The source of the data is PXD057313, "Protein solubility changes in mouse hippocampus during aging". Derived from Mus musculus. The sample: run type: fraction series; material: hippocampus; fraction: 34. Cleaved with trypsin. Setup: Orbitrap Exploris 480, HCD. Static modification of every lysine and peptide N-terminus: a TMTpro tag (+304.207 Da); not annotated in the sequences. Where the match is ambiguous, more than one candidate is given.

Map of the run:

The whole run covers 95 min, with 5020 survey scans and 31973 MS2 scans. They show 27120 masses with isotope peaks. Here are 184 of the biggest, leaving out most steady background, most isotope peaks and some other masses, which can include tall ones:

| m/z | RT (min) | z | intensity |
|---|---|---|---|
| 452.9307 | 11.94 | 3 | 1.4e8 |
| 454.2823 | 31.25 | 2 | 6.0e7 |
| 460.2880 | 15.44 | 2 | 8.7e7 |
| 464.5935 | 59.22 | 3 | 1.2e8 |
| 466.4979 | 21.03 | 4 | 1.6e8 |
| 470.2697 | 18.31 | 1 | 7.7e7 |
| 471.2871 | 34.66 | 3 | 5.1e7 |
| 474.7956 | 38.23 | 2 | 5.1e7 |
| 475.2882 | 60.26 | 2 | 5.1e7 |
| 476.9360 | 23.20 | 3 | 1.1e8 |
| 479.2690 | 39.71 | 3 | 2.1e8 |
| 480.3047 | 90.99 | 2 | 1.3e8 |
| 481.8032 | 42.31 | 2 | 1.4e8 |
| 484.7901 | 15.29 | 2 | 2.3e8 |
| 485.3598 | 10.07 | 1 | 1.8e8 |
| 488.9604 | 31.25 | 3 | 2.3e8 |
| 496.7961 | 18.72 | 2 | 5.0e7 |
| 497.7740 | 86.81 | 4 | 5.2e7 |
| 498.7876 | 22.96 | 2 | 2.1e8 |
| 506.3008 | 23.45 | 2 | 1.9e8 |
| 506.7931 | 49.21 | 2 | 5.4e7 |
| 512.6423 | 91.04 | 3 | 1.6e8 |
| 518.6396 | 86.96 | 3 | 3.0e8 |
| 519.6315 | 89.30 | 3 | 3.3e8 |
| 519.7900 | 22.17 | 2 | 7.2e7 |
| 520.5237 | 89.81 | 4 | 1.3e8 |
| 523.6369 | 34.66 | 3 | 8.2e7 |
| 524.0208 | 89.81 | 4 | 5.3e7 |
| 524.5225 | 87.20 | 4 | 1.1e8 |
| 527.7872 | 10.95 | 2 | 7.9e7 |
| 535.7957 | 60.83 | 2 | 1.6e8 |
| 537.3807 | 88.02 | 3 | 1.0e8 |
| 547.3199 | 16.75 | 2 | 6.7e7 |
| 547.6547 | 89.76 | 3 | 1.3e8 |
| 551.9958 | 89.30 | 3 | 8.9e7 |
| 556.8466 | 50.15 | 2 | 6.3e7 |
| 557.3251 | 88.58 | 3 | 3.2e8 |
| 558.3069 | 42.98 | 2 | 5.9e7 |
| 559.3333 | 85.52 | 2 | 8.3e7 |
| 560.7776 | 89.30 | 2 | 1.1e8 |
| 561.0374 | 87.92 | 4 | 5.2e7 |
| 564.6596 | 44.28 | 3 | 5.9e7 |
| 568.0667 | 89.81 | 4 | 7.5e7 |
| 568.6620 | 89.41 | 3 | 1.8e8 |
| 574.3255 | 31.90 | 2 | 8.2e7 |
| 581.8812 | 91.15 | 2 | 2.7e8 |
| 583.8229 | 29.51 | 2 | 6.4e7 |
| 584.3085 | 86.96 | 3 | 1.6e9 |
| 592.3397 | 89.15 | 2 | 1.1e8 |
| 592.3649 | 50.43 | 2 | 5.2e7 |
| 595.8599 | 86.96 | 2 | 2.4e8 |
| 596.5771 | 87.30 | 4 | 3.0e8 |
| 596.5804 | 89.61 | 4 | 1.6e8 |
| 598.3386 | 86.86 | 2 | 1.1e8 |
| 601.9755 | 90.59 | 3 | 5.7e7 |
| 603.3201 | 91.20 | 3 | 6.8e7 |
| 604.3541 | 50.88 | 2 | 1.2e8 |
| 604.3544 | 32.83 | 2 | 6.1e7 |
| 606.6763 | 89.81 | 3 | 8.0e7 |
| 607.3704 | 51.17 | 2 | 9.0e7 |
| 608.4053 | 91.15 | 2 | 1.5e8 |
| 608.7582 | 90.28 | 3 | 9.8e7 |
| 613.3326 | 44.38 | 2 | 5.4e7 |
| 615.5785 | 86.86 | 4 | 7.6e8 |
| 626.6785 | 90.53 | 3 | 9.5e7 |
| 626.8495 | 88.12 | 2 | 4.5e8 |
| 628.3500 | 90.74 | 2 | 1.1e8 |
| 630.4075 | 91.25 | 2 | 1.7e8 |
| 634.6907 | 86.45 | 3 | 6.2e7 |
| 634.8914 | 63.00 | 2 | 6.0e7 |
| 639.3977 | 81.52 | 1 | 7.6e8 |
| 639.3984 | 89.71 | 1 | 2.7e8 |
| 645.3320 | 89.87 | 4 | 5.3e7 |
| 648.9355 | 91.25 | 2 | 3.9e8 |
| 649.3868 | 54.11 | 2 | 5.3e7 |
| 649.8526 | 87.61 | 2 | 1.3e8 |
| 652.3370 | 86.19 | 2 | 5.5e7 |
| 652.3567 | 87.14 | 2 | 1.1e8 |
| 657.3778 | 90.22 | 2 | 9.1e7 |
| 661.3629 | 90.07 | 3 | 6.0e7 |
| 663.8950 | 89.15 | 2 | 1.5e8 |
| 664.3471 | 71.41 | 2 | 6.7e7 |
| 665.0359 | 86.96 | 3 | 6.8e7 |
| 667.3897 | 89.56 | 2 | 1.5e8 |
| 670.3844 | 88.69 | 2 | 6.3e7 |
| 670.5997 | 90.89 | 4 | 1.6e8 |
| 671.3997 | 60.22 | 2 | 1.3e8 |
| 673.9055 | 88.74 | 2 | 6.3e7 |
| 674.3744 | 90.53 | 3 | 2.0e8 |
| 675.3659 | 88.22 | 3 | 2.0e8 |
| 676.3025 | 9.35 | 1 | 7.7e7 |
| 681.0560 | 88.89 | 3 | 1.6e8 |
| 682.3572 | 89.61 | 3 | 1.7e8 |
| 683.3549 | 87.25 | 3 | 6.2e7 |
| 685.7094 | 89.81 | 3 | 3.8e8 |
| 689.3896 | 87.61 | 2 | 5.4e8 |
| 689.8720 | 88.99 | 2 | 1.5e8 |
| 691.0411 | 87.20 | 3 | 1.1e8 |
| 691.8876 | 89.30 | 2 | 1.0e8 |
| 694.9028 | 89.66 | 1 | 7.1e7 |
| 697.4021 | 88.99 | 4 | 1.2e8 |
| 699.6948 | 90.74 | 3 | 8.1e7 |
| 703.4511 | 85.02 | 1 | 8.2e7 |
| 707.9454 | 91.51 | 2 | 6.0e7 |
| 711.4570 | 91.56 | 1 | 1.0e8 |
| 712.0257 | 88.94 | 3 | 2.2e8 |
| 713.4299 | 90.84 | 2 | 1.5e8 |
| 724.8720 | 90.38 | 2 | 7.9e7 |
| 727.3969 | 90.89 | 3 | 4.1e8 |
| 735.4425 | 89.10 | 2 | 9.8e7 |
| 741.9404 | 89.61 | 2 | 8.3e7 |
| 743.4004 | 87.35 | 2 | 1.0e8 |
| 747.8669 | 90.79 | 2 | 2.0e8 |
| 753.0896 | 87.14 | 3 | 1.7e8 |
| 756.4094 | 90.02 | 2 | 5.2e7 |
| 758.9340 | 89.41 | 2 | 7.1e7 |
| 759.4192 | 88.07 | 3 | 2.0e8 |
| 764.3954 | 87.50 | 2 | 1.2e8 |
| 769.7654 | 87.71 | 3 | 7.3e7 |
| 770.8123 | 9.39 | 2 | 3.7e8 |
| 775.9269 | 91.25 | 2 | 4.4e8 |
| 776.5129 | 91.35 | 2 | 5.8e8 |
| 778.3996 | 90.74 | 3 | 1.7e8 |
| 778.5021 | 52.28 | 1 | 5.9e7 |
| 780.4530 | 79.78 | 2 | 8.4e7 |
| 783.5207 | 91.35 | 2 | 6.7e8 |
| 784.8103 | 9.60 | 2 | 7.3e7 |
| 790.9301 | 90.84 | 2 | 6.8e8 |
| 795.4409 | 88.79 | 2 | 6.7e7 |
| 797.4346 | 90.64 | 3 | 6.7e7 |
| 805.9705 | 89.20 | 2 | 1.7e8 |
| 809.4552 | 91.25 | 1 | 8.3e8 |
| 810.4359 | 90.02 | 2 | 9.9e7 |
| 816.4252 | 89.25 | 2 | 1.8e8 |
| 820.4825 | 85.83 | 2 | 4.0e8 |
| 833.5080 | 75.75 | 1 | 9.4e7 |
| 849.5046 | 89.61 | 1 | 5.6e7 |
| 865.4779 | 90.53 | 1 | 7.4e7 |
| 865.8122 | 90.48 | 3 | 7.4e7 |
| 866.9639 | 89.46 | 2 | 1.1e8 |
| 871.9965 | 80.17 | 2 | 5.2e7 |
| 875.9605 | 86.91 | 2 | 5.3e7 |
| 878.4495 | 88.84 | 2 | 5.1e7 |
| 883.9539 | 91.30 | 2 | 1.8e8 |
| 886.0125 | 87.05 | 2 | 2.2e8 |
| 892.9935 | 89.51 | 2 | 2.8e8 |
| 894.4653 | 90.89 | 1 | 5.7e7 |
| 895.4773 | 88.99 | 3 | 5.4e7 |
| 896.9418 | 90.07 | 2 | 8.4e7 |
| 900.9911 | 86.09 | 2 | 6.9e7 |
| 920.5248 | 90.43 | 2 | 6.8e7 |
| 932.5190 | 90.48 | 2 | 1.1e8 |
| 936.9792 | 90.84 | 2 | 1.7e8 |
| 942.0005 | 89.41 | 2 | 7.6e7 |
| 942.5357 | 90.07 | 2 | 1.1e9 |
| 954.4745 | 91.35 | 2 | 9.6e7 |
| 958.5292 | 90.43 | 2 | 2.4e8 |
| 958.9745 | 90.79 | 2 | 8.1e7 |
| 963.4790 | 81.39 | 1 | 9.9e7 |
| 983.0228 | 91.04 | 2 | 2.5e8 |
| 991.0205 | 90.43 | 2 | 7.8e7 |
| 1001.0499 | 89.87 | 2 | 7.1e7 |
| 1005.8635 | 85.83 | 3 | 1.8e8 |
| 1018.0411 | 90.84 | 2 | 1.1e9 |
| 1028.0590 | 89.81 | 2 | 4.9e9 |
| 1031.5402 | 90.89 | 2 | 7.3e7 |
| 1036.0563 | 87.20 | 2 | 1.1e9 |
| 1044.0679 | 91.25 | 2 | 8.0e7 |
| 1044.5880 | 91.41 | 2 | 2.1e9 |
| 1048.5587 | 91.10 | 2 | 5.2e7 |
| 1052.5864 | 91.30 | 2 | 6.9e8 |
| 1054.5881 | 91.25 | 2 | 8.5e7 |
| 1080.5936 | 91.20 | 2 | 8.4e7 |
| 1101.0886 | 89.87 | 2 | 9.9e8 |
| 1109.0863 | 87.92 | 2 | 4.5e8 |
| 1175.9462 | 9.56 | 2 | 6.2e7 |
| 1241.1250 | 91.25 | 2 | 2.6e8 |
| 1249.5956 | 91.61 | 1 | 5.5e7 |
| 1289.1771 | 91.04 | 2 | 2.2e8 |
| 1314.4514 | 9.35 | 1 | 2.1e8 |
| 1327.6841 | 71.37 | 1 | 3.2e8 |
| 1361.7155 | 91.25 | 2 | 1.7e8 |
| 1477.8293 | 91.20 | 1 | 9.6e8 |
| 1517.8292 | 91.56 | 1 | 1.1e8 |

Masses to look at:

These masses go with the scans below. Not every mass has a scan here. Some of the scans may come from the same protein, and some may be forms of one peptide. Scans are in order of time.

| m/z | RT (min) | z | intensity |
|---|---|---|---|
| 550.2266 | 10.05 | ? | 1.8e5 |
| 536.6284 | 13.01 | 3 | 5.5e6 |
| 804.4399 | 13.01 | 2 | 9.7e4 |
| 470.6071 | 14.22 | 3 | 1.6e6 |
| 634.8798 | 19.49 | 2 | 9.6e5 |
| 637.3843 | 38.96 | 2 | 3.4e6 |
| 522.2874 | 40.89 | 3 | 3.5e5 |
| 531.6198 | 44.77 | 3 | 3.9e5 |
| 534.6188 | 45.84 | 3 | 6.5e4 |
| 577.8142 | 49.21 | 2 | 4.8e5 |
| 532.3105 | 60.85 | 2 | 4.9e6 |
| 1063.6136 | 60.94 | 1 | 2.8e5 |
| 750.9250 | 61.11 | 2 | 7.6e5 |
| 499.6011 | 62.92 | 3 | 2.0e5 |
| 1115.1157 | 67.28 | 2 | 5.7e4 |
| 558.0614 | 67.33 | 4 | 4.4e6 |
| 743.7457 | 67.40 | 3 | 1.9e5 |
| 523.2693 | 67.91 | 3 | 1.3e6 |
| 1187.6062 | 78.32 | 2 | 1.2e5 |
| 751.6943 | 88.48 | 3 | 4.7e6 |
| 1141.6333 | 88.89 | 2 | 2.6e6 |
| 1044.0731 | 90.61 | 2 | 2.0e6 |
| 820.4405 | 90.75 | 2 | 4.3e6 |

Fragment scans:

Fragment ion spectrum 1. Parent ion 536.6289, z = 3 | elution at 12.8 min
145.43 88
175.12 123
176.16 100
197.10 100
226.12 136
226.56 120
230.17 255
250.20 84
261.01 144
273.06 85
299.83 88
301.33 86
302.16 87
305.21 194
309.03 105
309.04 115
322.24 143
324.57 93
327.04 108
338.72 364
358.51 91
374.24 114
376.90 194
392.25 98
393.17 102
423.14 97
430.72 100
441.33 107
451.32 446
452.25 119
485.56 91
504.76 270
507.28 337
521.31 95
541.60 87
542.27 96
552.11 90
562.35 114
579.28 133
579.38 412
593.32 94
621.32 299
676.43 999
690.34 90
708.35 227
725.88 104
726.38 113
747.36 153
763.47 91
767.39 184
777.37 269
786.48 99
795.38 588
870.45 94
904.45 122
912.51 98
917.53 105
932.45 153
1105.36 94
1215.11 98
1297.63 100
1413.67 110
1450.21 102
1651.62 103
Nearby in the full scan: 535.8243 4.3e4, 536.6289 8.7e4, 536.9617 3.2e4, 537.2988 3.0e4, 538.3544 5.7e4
What each peak is: 451.32: y1 | 579.38: y2 | 676.43: y3 | 338.72: y3++ | 392.25: b1 | 507.28: b2 | 621.32: b3 | 708.35: b4 | 795.38: b5 | 932.45: b6 | 579.28: b8++ | 562.35: y2-NH3 | 690.34: b4-H2O | 777.37: b5-H2O | 593.32: a3 | 767.39: a5 | 904.45: a6 | 226.12: internal-PQ | 305.21: tag ion
Peptide call: SDNSSHPQK
ID confidence: high

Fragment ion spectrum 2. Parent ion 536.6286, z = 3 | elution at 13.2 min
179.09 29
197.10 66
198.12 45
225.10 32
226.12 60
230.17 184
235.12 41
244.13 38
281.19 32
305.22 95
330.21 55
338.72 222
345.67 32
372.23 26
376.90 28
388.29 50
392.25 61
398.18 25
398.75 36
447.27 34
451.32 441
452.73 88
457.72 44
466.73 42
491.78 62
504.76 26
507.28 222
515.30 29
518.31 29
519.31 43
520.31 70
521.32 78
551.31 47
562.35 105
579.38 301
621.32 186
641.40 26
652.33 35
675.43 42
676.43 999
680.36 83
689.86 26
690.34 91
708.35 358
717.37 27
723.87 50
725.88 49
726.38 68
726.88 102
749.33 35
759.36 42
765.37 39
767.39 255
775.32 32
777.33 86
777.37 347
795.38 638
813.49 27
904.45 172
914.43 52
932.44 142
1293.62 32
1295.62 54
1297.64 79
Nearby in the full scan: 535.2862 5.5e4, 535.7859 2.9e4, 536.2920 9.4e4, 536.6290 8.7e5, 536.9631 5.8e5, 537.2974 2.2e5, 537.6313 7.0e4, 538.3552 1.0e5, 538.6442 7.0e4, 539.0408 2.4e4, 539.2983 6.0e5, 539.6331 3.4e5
Same precursor as scan 1 and at about the same time. The peaks in common include that scan's b3, b4, b5, b6, y1, y2, y3 and y3++.
What each peak is: 451.32: y1 | 579.38: y2 | 676.43: y3 | 338.72: y3++ | 813.49: y4 | 551.31: y7++ | 392.25: b1 | 507.28: b2 | 621.32: b3 | 708.35: b4 | 795.38: b5 | 932.44: b6 | 466.73: b6++ | 562.35: y2-NH3 | 330.21: y3-NH3++ | 690.34: b4-H2O | 777.37: b5-H2O | 914.43: b6-H2O | 457.72: b6-H2O++ | 680.36: a4 | 767.39: a5 | 904.45: a6 | 197.10: internal-SH-CO | 198.12: internal-PQ-CO | 225.10: internal-SH | 226.12: internal-PQ | 235.12: internal-HP | 305.22: tag ion
Peptide call: SDNSSHPQK
ID confidence: high

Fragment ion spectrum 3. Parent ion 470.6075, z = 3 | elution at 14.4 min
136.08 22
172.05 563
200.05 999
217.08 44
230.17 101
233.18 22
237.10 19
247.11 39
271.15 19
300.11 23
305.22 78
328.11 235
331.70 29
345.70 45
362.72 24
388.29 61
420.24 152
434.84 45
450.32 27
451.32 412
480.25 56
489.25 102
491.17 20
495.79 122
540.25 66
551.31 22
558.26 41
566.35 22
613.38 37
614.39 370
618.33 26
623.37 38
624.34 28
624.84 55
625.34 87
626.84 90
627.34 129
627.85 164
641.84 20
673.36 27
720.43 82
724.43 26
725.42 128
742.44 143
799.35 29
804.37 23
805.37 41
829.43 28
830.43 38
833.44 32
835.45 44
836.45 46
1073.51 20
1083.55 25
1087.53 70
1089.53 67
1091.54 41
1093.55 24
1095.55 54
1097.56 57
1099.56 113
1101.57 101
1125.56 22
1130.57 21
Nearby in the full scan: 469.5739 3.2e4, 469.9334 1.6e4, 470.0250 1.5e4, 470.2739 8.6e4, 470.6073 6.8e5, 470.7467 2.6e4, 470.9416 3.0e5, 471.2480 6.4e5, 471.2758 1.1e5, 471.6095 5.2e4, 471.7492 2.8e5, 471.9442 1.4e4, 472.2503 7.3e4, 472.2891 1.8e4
What each peak is: 451.32: y1 | 566.35: y2 | 623.37: y3 | 720.43: y4 | 495.79: y6++ | 420.24: b1 | 345.70: b3++ | 480.25: b6++ | 673.36: b3-NH3 | 305.22: tag ion
Peptide call: DNRPGDK
ID confidence: high

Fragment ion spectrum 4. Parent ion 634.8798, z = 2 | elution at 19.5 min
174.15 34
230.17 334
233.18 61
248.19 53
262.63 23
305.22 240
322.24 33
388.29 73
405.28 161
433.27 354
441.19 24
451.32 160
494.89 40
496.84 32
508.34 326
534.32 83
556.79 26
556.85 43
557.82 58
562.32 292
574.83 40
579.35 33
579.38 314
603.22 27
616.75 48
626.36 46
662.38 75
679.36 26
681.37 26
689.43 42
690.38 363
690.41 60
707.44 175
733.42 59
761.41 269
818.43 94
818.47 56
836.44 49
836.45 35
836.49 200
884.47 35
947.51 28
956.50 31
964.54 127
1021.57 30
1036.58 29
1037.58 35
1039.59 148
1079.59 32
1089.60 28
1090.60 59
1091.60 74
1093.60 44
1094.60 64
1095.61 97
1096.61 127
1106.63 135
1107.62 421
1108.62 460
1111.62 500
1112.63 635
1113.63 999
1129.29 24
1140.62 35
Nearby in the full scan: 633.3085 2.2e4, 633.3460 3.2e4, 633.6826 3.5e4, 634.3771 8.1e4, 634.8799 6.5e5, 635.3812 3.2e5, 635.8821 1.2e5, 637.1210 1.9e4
What each peak is: 451.32: y1 | 508.34: y2 | 579.38: y3 | 690.38: b4 | 761.41: b5 | 818.43: b6 | 662.38: a4 | 733.42: a5 | 626.36: precursor-NH3++ | 305.22: tag ion
Peptide call: NGDVAGK
ID confidence: medium

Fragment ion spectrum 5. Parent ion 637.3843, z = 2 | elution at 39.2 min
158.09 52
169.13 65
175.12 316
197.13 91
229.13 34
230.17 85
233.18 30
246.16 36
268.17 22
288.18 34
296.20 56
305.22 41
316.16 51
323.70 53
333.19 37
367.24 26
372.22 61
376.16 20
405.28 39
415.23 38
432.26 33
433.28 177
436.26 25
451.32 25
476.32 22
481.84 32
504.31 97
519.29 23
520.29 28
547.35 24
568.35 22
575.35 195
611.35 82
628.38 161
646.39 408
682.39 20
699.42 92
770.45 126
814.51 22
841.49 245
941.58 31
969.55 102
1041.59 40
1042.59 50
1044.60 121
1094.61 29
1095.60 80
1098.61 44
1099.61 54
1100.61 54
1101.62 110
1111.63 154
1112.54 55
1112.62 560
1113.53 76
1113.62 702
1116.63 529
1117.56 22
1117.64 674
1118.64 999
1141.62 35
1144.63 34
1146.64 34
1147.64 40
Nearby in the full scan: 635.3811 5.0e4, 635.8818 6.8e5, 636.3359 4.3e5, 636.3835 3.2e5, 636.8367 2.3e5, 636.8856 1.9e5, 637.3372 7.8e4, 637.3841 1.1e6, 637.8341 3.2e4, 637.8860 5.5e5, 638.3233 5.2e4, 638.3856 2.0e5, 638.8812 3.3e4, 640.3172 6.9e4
What each peak is: 175.12: y1 | 246.16: y2 | 333.19: y3 | 432.26: y4 | 628.38: y6 | 699.42: y7 | 770.45: y8 | 841.49: y9 | 433.28: b1 | 504.31: b2 | 575.35: b3 | 646.39: b4 | 941.58: b7 | 158.09: y1-NH3 | 229.13: y2-NH3 | 316.16: y3-NH3 | 415.23: y4-NH3 | 611.35: y6-NH3 | 682.39: y7-NH3 | 405.28: a1 | 476.32: a2 | 547.35: a3 | 268.17: internal-APV | 296.20: internal-PVV | 367.24: internal-APVV | 305.22: tag ion
Peptide call: QAAAPVVSAR
ID confidence: high

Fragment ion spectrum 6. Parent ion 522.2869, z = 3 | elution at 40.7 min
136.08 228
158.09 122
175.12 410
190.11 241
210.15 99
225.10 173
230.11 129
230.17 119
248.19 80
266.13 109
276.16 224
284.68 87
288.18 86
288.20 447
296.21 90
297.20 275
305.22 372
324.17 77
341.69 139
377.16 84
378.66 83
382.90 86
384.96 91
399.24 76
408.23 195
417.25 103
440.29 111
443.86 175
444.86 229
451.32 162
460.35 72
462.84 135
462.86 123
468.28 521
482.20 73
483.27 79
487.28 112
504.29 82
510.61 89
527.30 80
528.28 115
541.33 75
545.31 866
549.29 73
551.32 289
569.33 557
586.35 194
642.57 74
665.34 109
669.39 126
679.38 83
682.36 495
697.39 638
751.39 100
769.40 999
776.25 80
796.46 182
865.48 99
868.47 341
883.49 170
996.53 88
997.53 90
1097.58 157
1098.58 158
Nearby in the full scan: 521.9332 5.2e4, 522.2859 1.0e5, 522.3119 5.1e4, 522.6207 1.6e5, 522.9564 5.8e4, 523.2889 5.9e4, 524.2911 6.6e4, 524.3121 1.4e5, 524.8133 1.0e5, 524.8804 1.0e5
What each peak is: 175.12: y1 | 288.20: y2 | 417.25: y3 | 545.31: y4 | 682.36: y5 | 341.69: y5++ | 769.40: y6 | 868.47: y7 | 996.53: y8 | 1097.58: y9 | 549.29: y9++ | 468.28: b1 | 569.33: b2 | 697.39: b3 | 796.46: b4 | 883.49: b5 | 158.09: y1-NH3 | 399.24: y3-H2O | 527.30: y4-H2O | 528.28: y4-NH3 | 665.34: y5-NH3 | 751.39: y6-H2O | 551.32: b2-H2O | 679.38: b3-H2O | 865.48: b5-H2O | 440.29: a1 | 541.33: a2 | 669.39: a3 | 225.10: internal-SH | 230.11: internal-TQ | 266.13: internal-HQ | 324.17: internal-VSH | 482.20: internal-SHQE | 136.08: Imm-Y | 305.22: tag ion | 997.53: y8 13C | 1098.58: y9 13C
Peptide call: YTQVSHQELR
ID confidence: high

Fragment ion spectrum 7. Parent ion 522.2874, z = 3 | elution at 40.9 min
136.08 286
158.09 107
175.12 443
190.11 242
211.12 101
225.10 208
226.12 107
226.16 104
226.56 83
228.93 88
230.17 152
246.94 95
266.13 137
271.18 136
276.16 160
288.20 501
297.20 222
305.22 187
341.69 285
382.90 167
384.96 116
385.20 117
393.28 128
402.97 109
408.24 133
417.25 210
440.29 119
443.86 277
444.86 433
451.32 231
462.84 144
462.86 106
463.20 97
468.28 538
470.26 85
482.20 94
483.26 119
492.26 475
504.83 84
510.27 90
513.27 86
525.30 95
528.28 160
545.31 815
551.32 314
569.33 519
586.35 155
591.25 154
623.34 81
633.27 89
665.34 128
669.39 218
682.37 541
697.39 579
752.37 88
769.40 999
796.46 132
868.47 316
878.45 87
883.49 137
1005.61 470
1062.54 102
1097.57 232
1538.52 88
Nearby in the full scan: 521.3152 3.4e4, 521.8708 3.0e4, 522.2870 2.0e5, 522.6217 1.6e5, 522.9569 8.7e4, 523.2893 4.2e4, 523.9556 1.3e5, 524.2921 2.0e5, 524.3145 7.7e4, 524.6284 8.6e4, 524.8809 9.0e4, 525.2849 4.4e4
Same precursor as scan 6 and at about the same time. The peaks in common include scan 6's y2, y3, y4, y5, y5++, y6, y7 and y9.
What each peak is: 175.12: y1 | 288.20: y2 | 417.25: y3 | 545.31: y4 | 682.37: y5 | 341.69: y5++ | 769.40: y6 | 385.20: y6++ | 868.47: y7 | 1097.57: y9 | 468.28: b1 | 569.33: b2 | 697.39: b3 | 796.46: b4 | 883.49: b5 | 158.09: y1-NH3 | 271.18: y2-NH3 | 528.28: y4-NH3 | 665.34: y5-NH3 | 752.37: y6-NH3 | 551.32: b2-H2O | 440.29: a1 | 669.39: a3 | 225.10: internal-SH | 266.13: internal-HQ | 482.20: internal-SHQE | 136.08: Imm-Y | 305.22: tag ion
Peptide call: YTQVSHQELR
ID confidence: high

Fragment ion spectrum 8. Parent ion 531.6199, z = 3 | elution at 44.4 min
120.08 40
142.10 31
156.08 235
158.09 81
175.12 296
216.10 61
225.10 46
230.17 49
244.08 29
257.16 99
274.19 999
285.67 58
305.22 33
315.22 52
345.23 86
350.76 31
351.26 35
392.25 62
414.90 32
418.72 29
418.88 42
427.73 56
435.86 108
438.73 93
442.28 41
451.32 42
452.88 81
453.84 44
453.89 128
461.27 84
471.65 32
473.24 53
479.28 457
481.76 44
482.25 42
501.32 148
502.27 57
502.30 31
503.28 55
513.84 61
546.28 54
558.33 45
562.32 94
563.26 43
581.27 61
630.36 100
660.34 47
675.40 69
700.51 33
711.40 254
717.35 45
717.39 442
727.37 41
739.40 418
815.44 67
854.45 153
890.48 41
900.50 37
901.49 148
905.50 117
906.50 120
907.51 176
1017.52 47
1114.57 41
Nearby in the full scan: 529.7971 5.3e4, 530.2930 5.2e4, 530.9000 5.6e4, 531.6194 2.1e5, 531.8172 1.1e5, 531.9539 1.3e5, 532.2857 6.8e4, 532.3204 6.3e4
What each peak is: 175.12: y1 | 274.19: y2 | 502.30: y4 | 630.36: y5 | 717.39: y6 | 854.45: y7 | 427.73: y7++ | 1017.52: y8 | 1114.57: y9 | 392.25: b1 | 479.28: b2 | 739.40: b4 | 438.73: b5++ | 482.25: b6++ | 546.28: b7++ | 660.34: b9++ | 158.09: y1-NH3 | 257.16: y2-NH3 | 418.72: y7-H2O++ | 461.27: b2-H2O | 558.33: b3-H2O | 473.24: b6-H2O++ | 711.40: a4 | 216.10: internal-SQ | 225.10: internal-HS | 305.22: tag ion
Peptide call: SSPYHSQLDVR
ID confidence: high

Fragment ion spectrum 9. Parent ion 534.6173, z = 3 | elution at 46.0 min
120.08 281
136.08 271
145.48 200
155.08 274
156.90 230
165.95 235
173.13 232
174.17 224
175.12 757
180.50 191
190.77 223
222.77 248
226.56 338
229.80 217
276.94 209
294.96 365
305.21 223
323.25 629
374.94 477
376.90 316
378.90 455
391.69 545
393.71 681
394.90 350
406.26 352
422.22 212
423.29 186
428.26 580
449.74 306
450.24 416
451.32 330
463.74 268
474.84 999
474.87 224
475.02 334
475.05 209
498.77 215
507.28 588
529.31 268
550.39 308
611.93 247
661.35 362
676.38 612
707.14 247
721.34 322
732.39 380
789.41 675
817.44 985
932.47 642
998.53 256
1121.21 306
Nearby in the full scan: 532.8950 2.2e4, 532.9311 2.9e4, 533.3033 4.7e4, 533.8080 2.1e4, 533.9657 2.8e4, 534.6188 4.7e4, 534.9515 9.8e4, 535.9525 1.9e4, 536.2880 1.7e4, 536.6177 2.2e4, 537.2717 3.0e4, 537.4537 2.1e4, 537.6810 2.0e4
What each peak is: 175.12: y1 | 428.26: y4 | 529.31: y5 | 676.38: y6 | 998.53: y10 | 507.28: b2 | 661.35: b4 | 732.39: b5 | 789.41: b6 | 463.74: b7++ | 120.08: Imm-F
Peptide call: DSPGAGHFTPGVR
ID confidence: high

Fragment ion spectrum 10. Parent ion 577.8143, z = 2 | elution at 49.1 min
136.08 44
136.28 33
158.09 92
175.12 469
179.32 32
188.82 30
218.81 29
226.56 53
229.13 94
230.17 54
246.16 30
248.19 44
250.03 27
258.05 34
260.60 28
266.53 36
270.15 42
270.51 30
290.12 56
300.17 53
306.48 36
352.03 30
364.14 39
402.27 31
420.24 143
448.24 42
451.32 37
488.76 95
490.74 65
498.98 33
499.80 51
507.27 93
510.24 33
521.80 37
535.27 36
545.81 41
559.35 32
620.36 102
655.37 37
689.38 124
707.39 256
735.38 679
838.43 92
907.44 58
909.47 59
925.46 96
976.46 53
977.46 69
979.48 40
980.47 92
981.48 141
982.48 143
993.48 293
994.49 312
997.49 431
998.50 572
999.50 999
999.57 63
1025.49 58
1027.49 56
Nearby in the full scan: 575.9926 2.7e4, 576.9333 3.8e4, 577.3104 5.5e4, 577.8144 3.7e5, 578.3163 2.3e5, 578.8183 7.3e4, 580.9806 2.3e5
What each peak is: 175.12: y1 | 246.16: y2 | 448.24: y4 | 535.27: y5 | 735.38: y7 | 420.24: b1 | 507.27: b2 | 620.36: b3 | 707.39: b4 | 838.43: b5 | 909.47: b6 | 158.09: y1-NH3 | 229.13: y2-NH3 | 300.17: y3-NH3 | 689.38: b4-H2O | 290.12: internal-SMA
Peptide call: DSLSMAAR
ID confidence: high

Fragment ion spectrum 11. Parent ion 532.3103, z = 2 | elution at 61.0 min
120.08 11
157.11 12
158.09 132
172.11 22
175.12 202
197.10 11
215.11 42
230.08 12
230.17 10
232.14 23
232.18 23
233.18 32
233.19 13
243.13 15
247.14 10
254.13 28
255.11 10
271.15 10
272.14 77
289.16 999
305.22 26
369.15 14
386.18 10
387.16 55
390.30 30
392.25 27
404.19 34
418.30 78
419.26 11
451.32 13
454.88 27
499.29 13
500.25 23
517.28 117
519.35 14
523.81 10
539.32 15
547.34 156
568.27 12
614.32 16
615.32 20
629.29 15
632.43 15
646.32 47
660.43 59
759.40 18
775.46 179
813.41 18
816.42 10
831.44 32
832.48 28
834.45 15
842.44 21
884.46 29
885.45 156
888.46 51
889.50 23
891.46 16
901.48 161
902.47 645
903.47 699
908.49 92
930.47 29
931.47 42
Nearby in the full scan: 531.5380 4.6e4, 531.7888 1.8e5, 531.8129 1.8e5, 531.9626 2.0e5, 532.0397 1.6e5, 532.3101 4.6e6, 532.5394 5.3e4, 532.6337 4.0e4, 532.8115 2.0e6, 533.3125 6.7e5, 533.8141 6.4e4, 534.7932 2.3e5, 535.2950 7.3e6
What each peak is: 175.12: y1 | 232.14: y2 | 289.16: y3 | 404.19: y4 | 517.28: y5 | 646.32: y6 | 418.30: b1 | 547.34: b2 | 660.43: b3 | 775.46: b4 | 832.48: b5 | 889.50: b6 | 157.11: y1-H2O | 158.09: y1-NH3 | 215.11: y2-NH3 | 271.15: y3-H2O | 272.14: y3-NH3 | 386.18: y4-H2O | 387.16: y4-NH3 | 500.25: y5-NH3 | 629.29: y6-NH3 | 390.30: a1 | 519.35: a2 | 632.43: a3 | 230.08: internal-DGG | 243.13: internal-EL | 305.22: tag ion
Peptide call: LELDGGR
ID confidence: high

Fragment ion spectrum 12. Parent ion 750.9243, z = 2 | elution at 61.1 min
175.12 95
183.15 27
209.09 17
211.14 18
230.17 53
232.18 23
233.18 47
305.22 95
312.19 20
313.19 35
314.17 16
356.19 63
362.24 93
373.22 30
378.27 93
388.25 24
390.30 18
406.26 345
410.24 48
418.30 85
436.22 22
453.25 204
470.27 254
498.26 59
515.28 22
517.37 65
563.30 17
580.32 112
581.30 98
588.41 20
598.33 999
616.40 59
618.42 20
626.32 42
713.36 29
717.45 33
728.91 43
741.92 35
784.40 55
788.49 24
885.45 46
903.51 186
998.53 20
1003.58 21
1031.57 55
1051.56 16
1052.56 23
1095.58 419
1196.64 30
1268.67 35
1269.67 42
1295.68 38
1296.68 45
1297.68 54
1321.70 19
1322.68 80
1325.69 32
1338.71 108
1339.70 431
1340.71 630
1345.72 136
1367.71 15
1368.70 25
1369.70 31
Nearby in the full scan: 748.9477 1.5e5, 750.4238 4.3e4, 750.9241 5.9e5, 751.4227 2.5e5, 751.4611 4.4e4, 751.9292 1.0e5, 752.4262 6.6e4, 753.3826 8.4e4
What each peak is: 175.12: y1 | 373.22: y3 | 470.27: y4 | 598.33: y5 | 713.36: y6 | 784.40: y7 | 885.45: y8 | 998.53: y9 | 1095.58: y10 | 406.26: b1 | 616.40: b3 | 717.45: b4 | 788.49: b5 | 903.51: b6 | 1031.57: b7 | 356.19: y3-NH3 | 453.25: y4-NH3 | 580.32: y5-H2O | 581.30: y5-NH3 | 378.27: a1 | 588.41: a3 | 1003.58: a7 | 741.92: precursor-H2O++ | 183.15: internal-PL-CO | 211.14: internal-PL | 312.19: internal-PLT | 498.26: internal-PLTAD | 626.32: internal-PLTADQ | 305.22: tag ion
Peptide call: TPLTADQPPTR
ID confidence: high

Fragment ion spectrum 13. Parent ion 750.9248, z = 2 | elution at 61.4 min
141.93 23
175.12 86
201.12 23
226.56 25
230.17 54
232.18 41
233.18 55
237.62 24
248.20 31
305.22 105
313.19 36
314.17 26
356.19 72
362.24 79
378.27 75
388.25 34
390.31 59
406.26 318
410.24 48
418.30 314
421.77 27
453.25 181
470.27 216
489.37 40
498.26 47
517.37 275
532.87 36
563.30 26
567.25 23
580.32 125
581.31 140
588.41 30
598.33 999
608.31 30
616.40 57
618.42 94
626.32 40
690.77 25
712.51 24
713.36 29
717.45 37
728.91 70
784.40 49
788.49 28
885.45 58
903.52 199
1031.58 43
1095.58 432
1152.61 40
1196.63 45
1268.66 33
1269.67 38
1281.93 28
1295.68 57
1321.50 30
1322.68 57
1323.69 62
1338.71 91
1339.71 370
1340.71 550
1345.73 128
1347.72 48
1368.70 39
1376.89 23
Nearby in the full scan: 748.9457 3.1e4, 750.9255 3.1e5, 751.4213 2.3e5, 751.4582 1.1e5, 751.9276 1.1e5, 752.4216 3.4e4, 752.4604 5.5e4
The same precursor as scan 12 and at about the same time. Recurring here: that scan's b7, y1, y4, y5, y6, y7, y8 and y10.
What each peak is: 175.12: y1 | 470.27: y4 | 598.33: y5 | 713.36: y6 | 784.40: y7 | 885.45: y8 | 1095.58: y10 | 406.26: b1 | 616.40: b3 | 717.45: b4 | 788.49: b5 | 903.52: b6 | 1031.58: b7 | 356.19: y3-NH3 | 453.25: y4-NH3 | 580.32: y5-H2O | 581.31: y5-NH3 | 378.27: a1 | 588.41: a3 | 498.26: internal-PLTAD | 626.32: internal-PLTADQ | 305.22: tag ion
Peptide call: TPLTADQPPTR
ID confidence: high

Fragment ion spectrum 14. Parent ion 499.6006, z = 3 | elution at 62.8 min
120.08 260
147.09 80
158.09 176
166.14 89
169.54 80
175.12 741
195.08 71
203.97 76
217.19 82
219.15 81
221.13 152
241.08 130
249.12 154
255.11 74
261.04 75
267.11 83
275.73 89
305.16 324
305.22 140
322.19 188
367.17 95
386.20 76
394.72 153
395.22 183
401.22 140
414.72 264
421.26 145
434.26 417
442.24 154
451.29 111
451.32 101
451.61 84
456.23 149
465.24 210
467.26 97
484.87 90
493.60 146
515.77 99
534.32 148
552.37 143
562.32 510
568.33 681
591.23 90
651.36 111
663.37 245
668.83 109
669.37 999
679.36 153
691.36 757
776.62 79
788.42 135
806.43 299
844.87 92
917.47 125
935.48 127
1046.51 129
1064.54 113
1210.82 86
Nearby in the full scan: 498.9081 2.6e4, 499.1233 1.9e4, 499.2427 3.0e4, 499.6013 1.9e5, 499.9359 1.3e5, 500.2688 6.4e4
What each peak is: 175.12: y1 | 322.19: y2 | 421.26: y3 | 568.33: y4 | 669.37: y5 | 806.43: y6 | 935.48: y7 | 434.26: b1 | 562.32: b2 | 691.36: b3 | 414.72: b4++ | 465.24: b5++ | 158.09: y1-NH3 | 305.16: y2-NH3 | 651.36: y5-H2O | 788.42: y6-H2O | 394.72: y6-H2O++ | 917.47: y7-H2O | 1046.51: y8-NH3 | 456.23: b5-H2O++ | 534.32: a2 | 663.37: a3 | 493.60: precursor-H2O+++ | 221.13: internal-TF-CO | 249.12: internal-TF | 267.11: internal-EH | 120.08: Imm-F | 305.22: tag ion
Peptide call: EQEHTFVFR
ID confidence: high

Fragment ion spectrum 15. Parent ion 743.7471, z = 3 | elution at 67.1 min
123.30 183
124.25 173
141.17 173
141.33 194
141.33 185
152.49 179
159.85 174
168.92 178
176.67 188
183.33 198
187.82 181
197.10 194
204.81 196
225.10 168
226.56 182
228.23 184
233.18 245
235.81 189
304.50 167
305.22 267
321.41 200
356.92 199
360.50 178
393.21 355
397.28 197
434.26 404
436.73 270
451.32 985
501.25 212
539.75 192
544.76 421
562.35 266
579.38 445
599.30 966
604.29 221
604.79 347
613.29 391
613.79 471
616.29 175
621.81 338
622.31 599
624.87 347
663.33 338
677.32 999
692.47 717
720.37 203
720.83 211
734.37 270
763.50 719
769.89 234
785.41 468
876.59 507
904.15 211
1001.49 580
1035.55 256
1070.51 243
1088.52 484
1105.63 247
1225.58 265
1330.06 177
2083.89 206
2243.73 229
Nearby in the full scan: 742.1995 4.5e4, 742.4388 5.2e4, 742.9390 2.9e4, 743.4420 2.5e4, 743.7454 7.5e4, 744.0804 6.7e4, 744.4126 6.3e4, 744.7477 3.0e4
What each peak is: 451.32: y1 | 579.38: y2 | 692.47: y3 | 763.50: y4 | 876.59: y5 | 434.26: b1 | 785.41: b4 | 393.21: b4++ | 436.73: b5++ | 1001.49: b6 | 501.25: b6++ | 1088.52: b7 | 544.76: b7++ | 1225.58: b8 | 613.29: b8++ | 677.32: b9++ | 562.35: y2-NH3 | 1070.51: b7-H2O | 604.29: b8-H2O++ | 197.10: internal-SH-CO | 225.10: internal-SH | 305.22: tag ion | 613.79: b8++ 13C
Peptide call: EVHDSESHQLALQK
ID confidence: high

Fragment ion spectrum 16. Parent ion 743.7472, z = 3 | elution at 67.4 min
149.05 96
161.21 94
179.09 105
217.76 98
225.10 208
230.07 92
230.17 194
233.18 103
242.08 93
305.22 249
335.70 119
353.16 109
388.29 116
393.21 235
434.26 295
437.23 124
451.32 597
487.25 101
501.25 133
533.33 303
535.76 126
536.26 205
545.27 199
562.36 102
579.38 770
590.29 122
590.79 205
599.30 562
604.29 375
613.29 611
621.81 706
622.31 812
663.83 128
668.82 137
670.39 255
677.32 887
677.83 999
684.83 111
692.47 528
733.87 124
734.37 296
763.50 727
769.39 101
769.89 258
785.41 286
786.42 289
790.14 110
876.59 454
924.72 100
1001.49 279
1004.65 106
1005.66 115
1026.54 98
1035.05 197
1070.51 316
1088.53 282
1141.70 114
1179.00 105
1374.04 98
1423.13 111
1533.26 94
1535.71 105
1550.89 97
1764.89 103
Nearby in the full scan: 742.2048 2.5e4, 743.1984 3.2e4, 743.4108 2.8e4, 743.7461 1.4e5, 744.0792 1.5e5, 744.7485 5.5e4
The same precursor as scan 15 and at about the same time. The peaks in common include that scan's b7, b8++, b9++, y1, y2, y3, y4 and y5.
What each peak is: 451.32: y1 | 579.38: y2 | 692.47: y3 | 763.50: y4 | 876.59: y5 | 1004.65: y6 | 1141.70: y7 | 434.26: b1 | 533.33: b2 | 670.39: b3 | 335.70: b3++ | 785.41: b4 | 393.21: b4++ | 1001.49: b6 | 501.25: b6++ | 1088.53: b7 | 613.29: b8++ | 677.32: b9++ | 733.87: b10++ | 769.39: b11++ | 562.36: y2-NH3 | 1070.51: b7-H2O | 535.76: b7-H2O++ | 604.29: b8-H2O++ | 225.10: internal-SH | 353.16: internal-SHQ | 305.22: tag ion | 677.83: b9++ 13C | 786.42: b4 13C | 1005.66: y6 13C
Peptide call: EVHDSESHQLALQK
ID confidence: high

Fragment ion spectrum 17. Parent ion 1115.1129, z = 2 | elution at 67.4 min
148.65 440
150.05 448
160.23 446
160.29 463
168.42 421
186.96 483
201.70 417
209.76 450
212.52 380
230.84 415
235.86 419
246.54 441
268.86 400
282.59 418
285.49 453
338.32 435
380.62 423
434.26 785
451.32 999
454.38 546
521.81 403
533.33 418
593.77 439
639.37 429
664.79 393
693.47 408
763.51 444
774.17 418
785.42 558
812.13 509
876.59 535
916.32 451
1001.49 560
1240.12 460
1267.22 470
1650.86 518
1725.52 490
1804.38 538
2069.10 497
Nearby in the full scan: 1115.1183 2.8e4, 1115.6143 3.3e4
The same neutral mass as scan 15, in a different charge state and at about the same time. Shared peaks include that scan's b1, b4, b6, y1, y4 and y5.
What each peak is: 451.32: y1 | 763.51: y4 | 876.59: y5 | 434.26: b1 | 533.33: b2 | 785.42: b4 | 1001.49: b6 | 1650.86: b12
Peptide call: EVHDSESHQLALQK
ID confidence: high

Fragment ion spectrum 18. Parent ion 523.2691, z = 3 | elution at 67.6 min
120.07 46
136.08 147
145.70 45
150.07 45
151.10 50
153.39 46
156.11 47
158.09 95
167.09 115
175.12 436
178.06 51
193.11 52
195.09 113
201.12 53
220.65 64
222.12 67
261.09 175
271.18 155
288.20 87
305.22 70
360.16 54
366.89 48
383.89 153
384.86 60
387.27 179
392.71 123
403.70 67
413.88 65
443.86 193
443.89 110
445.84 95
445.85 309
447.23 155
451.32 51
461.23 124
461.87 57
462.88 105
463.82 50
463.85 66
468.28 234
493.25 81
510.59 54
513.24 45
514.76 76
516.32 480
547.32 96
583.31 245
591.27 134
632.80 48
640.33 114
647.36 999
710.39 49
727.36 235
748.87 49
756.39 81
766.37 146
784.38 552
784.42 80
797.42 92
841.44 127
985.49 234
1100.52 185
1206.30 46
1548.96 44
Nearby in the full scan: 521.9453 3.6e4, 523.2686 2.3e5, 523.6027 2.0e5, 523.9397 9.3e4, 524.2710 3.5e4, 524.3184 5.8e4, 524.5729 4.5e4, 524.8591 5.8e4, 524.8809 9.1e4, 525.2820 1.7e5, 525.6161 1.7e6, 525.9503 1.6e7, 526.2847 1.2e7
What each peak is: 175.12: y1 | 288.20: y2 | 387.27: y3 | 516.32: y4 | 647.36: y5 | 784.42: y6 | 392.71: y6++ | 841.44: y7 | 985.49: y9 | 493.25: y9++ | 1100.52: y10 | 468.28: b1 | 583.31: b2 | 640.33: b3 | 727.36: b4 | 784.38: b5 | 461.23: b6++ | 591.27: b8++ | 158.09: y1-NH3 | 271.18: y2-NH3 | 766.37: b5-H2O | 756.39: a5 | 167.09: internal-GH-CO | 195.09: internal-GH | 261.09: internal-ME | 360.16: internal-MEV | 136.08: Imm-Y | 305.22: tag ion
Peptide call: YDGSGHMEVLR
ID confidence: high

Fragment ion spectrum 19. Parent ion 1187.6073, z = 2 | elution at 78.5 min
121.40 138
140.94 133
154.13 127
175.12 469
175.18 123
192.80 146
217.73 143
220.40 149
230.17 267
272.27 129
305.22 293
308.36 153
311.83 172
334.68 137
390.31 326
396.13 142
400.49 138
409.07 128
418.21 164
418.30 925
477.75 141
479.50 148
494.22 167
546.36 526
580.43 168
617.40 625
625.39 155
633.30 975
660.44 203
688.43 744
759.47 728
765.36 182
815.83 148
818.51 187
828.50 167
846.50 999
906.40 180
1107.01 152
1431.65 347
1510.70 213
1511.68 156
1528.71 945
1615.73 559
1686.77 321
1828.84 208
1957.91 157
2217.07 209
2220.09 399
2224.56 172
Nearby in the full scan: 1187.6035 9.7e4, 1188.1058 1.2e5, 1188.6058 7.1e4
What each peak is: 175.12: y1 | 418.21: y4 | 633.30: y6 | 906.40: y9 | 1431.65: y15 | 1528.71: y16 | 1615.73: y17 | 1686.77: y18 | 1828.84: y20 | 418.30: b1 | 546.36: b2 | 617.40: b3 | 688.43: b4 | 759.47: b5 | 846.50: b6 | 1510.70: y16-H2O | 1511.68: y16-NH3 | 828.50: b6-H2O | 390.31: a1 | 660.44: a4 | 818.51: a6 | 305.22: tag ion
Peptide call: IQAAASPPANATAASDTNAGDR
ID confidence: high

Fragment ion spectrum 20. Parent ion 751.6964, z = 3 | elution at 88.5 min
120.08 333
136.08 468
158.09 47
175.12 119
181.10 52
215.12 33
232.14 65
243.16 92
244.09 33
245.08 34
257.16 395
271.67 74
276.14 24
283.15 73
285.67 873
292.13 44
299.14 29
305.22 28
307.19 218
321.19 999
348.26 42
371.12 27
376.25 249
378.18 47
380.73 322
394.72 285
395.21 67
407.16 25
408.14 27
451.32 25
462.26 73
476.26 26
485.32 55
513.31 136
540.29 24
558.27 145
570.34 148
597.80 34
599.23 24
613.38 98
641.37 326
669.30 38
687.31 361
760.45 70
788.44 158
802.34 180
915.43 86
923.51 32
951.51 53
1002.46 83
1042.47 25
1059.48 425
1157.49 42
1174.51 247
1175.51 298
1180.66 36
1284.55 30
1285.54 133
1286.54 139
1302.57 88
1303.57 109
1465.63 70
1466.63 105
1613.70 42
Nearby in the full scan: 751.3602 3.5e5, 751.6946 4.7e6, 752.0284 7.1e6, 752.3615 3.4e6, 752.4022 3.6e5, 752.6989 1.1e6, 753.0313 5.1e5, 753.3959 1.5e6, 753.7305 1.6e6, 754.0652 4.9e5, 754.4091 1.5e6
What each peak is: 175.12: y1 | 232.14: y2 | 395.21: y3 | 558.27: y4 | 687.31: y5 | 802.34: y6 | 915.43: y7 | 1002.46: y8 | 1059.48: y9 | 1174.51: y10 | 1302.57: y11 | 1465.63: y12 | 376.25: b1 | 513.31: b2 | 257.16: b2++ | 570.34: b3 | 285.67: b3++ | 641.37: b4 | 321.19: b4++ | 788.44: b5 | 394.72: b5++ | 951.51: b6 | 476.26: b6++ | 540.29: b7++ | 597.80: b8++ | 158.09: y1-NH3 | 215.12: y2-NH3 | 378.18: y3-NH3 | 669.30: y5-H2O | 1284.55: y11-H2O | 1285.54: y11-NH3 | 348.26: a1 | 485.32: a2 | 613.38: a4 | 760.45: a5 | 923.51: a6 | 244.09: internal-QD | 245.08: internal-DE | 276.14: internal-GAF | 292.13: internal-YQ | 407.16: internal-YQD | 408.14: internal-DEY | 120.08: Imm-F | 136.08: Imm-Y | 305.22: tag ion | 1175.51: y10 13C | 1286.54: y11-NH3 13C | 1303.57: y11 13C | 1466.63: y12 13C
Peptide call: AHGAFYQDGSLDEYYGR
ID confidence: high

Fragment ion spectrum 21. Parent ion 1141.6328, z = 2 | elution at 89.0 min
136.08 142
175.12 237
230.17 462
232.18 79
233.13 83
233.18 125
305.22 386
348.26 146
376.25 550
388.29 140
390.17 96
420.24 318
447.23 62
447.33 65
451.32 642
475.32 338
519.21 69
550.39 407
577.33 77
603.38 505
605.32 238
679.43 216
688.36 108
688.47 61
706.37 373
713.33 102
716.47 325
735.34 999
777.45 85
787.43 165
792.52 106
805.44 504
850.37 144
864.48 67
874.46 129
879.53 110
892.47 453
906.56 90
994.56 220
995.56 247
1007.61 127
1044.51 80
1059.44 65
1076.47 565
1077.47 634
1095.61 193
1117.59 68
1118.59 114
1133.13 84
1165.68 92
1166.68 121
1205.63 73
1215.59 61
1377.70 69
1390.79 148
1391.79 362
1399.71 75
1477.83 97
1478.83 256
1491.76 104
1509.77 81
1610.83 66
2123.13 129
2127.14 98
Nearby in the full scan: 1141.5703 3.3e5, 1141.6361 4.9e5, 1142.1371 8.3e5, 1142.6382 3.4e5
What each peak is: 451.32: y1 | 550.39: y2 | 679.43: y3 | 792.52: y4 | 906.56: y5 | 1007.61: y6 | 1165.68: y8 | 1390.79: y10 | 1477.83: y11 | 420.24: b1 | 605.32: b3 | 706.37: b4 | 805.44: b5 | 892.47: b6 | 1117.59: b8 | 688.36: b4-H2O | 787.43: b5-H2O | 874.46: b6-H2O | 577.33: a3 | 777.45: a5 | 864.48: a6 | 305.22: tag ion | 1166.68: y8 13C
Peptide call: DGQTVSPQSATNLEVK
ID confidence: high
Probably co-isolated: AVQLYDTPYEEQATKPEDGGSSGQSR, charge 3, m/z 1141.25; its peaks: 175.12: y1 | 447.23: y4 | 475.32: b2 | 603.38: b3 | 716.47: b4 | 735.34: y8 | 850.37: y9 | 879.53: b5 | 994.56: b6 | 1076.47: y11 | 1095.61: b7

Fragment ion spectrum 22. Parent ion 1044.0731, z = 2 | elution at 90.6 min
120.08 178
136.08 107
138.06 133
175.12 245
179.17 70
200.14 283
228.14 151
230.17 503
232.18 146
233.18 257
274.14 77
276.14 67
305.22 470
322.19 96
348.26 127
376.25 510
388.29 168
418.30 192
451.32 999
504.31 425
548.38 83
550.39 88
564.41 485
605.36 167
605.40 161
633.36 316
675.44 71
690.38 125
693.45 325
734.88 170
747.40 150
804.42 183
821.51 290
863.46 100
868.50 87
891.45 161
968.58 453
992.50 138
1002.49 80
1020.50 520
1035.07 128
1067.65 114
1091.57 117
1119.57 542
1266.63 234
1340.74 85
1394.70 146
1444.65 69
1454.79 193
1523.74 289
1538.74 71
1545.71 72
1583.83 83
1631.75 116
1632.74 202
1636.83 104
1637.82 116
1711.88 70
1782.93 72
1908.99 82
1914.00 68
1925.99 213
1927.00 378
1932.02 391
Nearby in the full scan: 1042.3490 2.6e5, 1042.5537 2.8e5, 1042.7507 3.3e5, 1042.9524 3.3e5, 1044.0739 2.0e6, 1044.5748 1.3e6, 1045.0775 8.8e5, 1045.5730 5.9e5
What each peak is: 451.32: y1 | 564.41: y2 | 693.45: y3 | 821.51: y4 | 968.58: y5 | 1067.65: y6 | 1340.74: y9 | 1454.79: y11 | 1583.83: y12 | 1711.88: y13 | 376.25: b1 | 504.31: b2 | 633.36: b3 | 690.38: b4 | 747.40: b5 | 804.42: b6 | 891.45: b7 | 1020.50: b8 | 1119.57: b9 | 1266.63: b10 | 1394.70: b11 | 1523.74: b12 | 1636.83: b13 | 675.44: y3-H2O | 1002.49: b8-H2O | 348.26: a1 | 605.36: a3 | 863.46: a7 | 992.50: a8 | 1091.57: a9 | 1035.07: precursor-H2O++ | 276.14: internal-FQ | 120.08: Imm-F | 305.22: tag ion | 1637.82: b13 13C
Peptide call: AQEGGGSEVFQELK
ID confidence: high

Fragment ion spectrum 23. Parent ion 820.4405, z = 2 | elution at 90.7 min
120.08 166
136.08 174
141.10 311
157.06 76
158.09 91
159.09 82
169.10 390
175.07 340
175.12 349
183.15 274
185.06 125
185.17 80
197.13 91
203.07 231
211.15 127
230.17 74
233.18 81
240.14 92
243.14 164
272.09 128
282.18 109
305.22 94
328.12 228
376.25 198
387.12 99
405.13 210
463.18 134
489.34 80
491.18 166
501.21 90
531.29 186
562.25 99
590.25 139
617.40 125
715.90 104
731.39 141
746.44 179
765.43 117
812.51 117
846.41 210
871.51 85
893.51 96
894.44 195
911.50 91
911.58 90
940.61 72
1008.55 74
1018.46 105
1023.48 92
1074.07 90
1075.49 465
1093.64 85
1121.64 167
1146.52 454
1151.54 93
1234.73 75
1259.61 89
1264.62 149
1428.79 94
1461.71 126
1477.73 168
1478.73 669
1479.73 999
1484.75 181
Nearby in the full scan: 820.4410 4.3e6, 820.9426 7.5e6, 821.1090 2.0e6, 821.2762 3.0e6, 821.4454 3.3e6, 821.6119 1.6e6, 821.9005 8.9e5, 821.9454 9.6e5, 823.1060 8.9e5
What each peak is: 175.12: y1 | 531.29: y4 | 894.44: y7 | 1023.48: y8 | 1151.54: y9 | 1264.62: y10 | 376.25: b1 | 489.34: b2 | 617.40: b3 | 746.44: b4 | 893.51: b5 | 158.09: y1-NH3 | 120.08: Imm-F | 305.22: tag ion
Peptide call: ALQEFSELNER
ID confidence: high

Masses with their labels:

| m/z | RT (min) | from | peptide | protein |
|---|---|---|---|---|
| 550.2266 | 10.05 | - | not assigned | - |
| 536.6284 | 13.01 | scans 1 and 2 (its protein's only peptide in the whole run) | SDNSSHPQK | S1pr1 (rests on one peptide) |
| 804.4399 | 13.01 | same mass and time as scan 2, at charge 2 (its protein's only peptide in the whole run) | SDNSSHPQK | S1pr1 (rests on one peptide) |
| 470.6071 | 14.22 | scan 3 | DNRPGDK | Nptx1 |
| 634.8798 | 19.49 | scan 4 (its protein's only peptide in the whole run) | NGDVAGK (uncertain) | Fbxo40, if the peptide is right (rests on one peptide) |
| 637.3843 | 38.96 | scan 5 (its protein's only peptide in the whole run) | QAAAPVVSAR | Wdr7 (rests on one peptide) |
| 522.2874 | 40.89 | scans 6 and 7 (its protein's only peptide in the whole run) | YTQVSHQELR | Gdpd5 (rests on one peptide) |
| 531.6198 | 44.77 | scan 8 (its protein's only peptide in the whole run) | SSPYHSQLDVR | Ablim3 (rests on one peptide) |
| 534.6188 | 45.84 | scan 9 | DSPGAGHFTPGVR | Gsk3b |
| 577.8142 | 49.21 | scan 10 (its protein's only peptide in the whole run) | DSLSMAAR | Pfas (rests on one peptide) |
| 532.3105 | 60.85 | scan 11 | LELDGGR | Nrxn3 |
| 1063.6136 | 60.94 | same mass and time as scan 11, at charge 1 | LELDGGR | Nrxn3 |
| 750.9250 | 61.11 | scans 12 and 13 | TPLTADQPPTR | Mrtfb |
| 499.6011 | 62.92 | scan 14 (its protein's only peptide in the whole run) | EQEHTFVFR | Epb41l5 (or a close relative) (rests on one peptide) |
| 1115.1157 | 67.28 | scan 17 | EVHDSESHQLALQK | Cdc42bpb |
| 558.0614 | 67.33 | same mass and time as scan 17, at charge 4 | EVHDSESHQLALQK | Cdc42bpb |
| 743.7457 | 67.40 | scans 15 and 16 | EVHDSESHQLALQK | Cdc42bpb |
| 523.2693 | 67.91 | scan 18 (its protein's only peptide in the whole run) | YDGSGHMEVLR | Lrp1 (rests on one peptide) |
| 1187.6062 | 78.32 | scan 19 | IQAAASPPANATAASDTNAGDR | Gsk3b |
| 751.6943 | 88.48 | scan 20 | AHGAFYQDGSLDEYYGR | Ildr2 |
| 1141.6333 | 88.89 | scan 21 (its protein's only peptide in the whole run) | DGQTVSPQSATNLEVK | Slc4a8 (rests on one peptide) |
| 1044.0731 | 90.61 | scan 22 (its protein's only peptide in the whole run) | AQEGGGSEVFQELK | Fam98a (rests on one peptide) |
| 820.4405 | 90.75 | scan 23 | ALQEFSELNER | Cdc42bpb |

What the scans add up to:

- Scans 9 and 19: 2 peptides of Glycogen synthase kinase-3 beta (Gsk3b, E9QAQ5). These scans cover residues 304-316 and 397-418 of its 433 residues.
- Scans 15, 16, 17 and 23: 2 peptides of Serine/threonine-protein kinase MRCK beta (Cdc42bpb, Q7TT50). These scans cover residues 573-583 and 718-731 of its 1713 residues.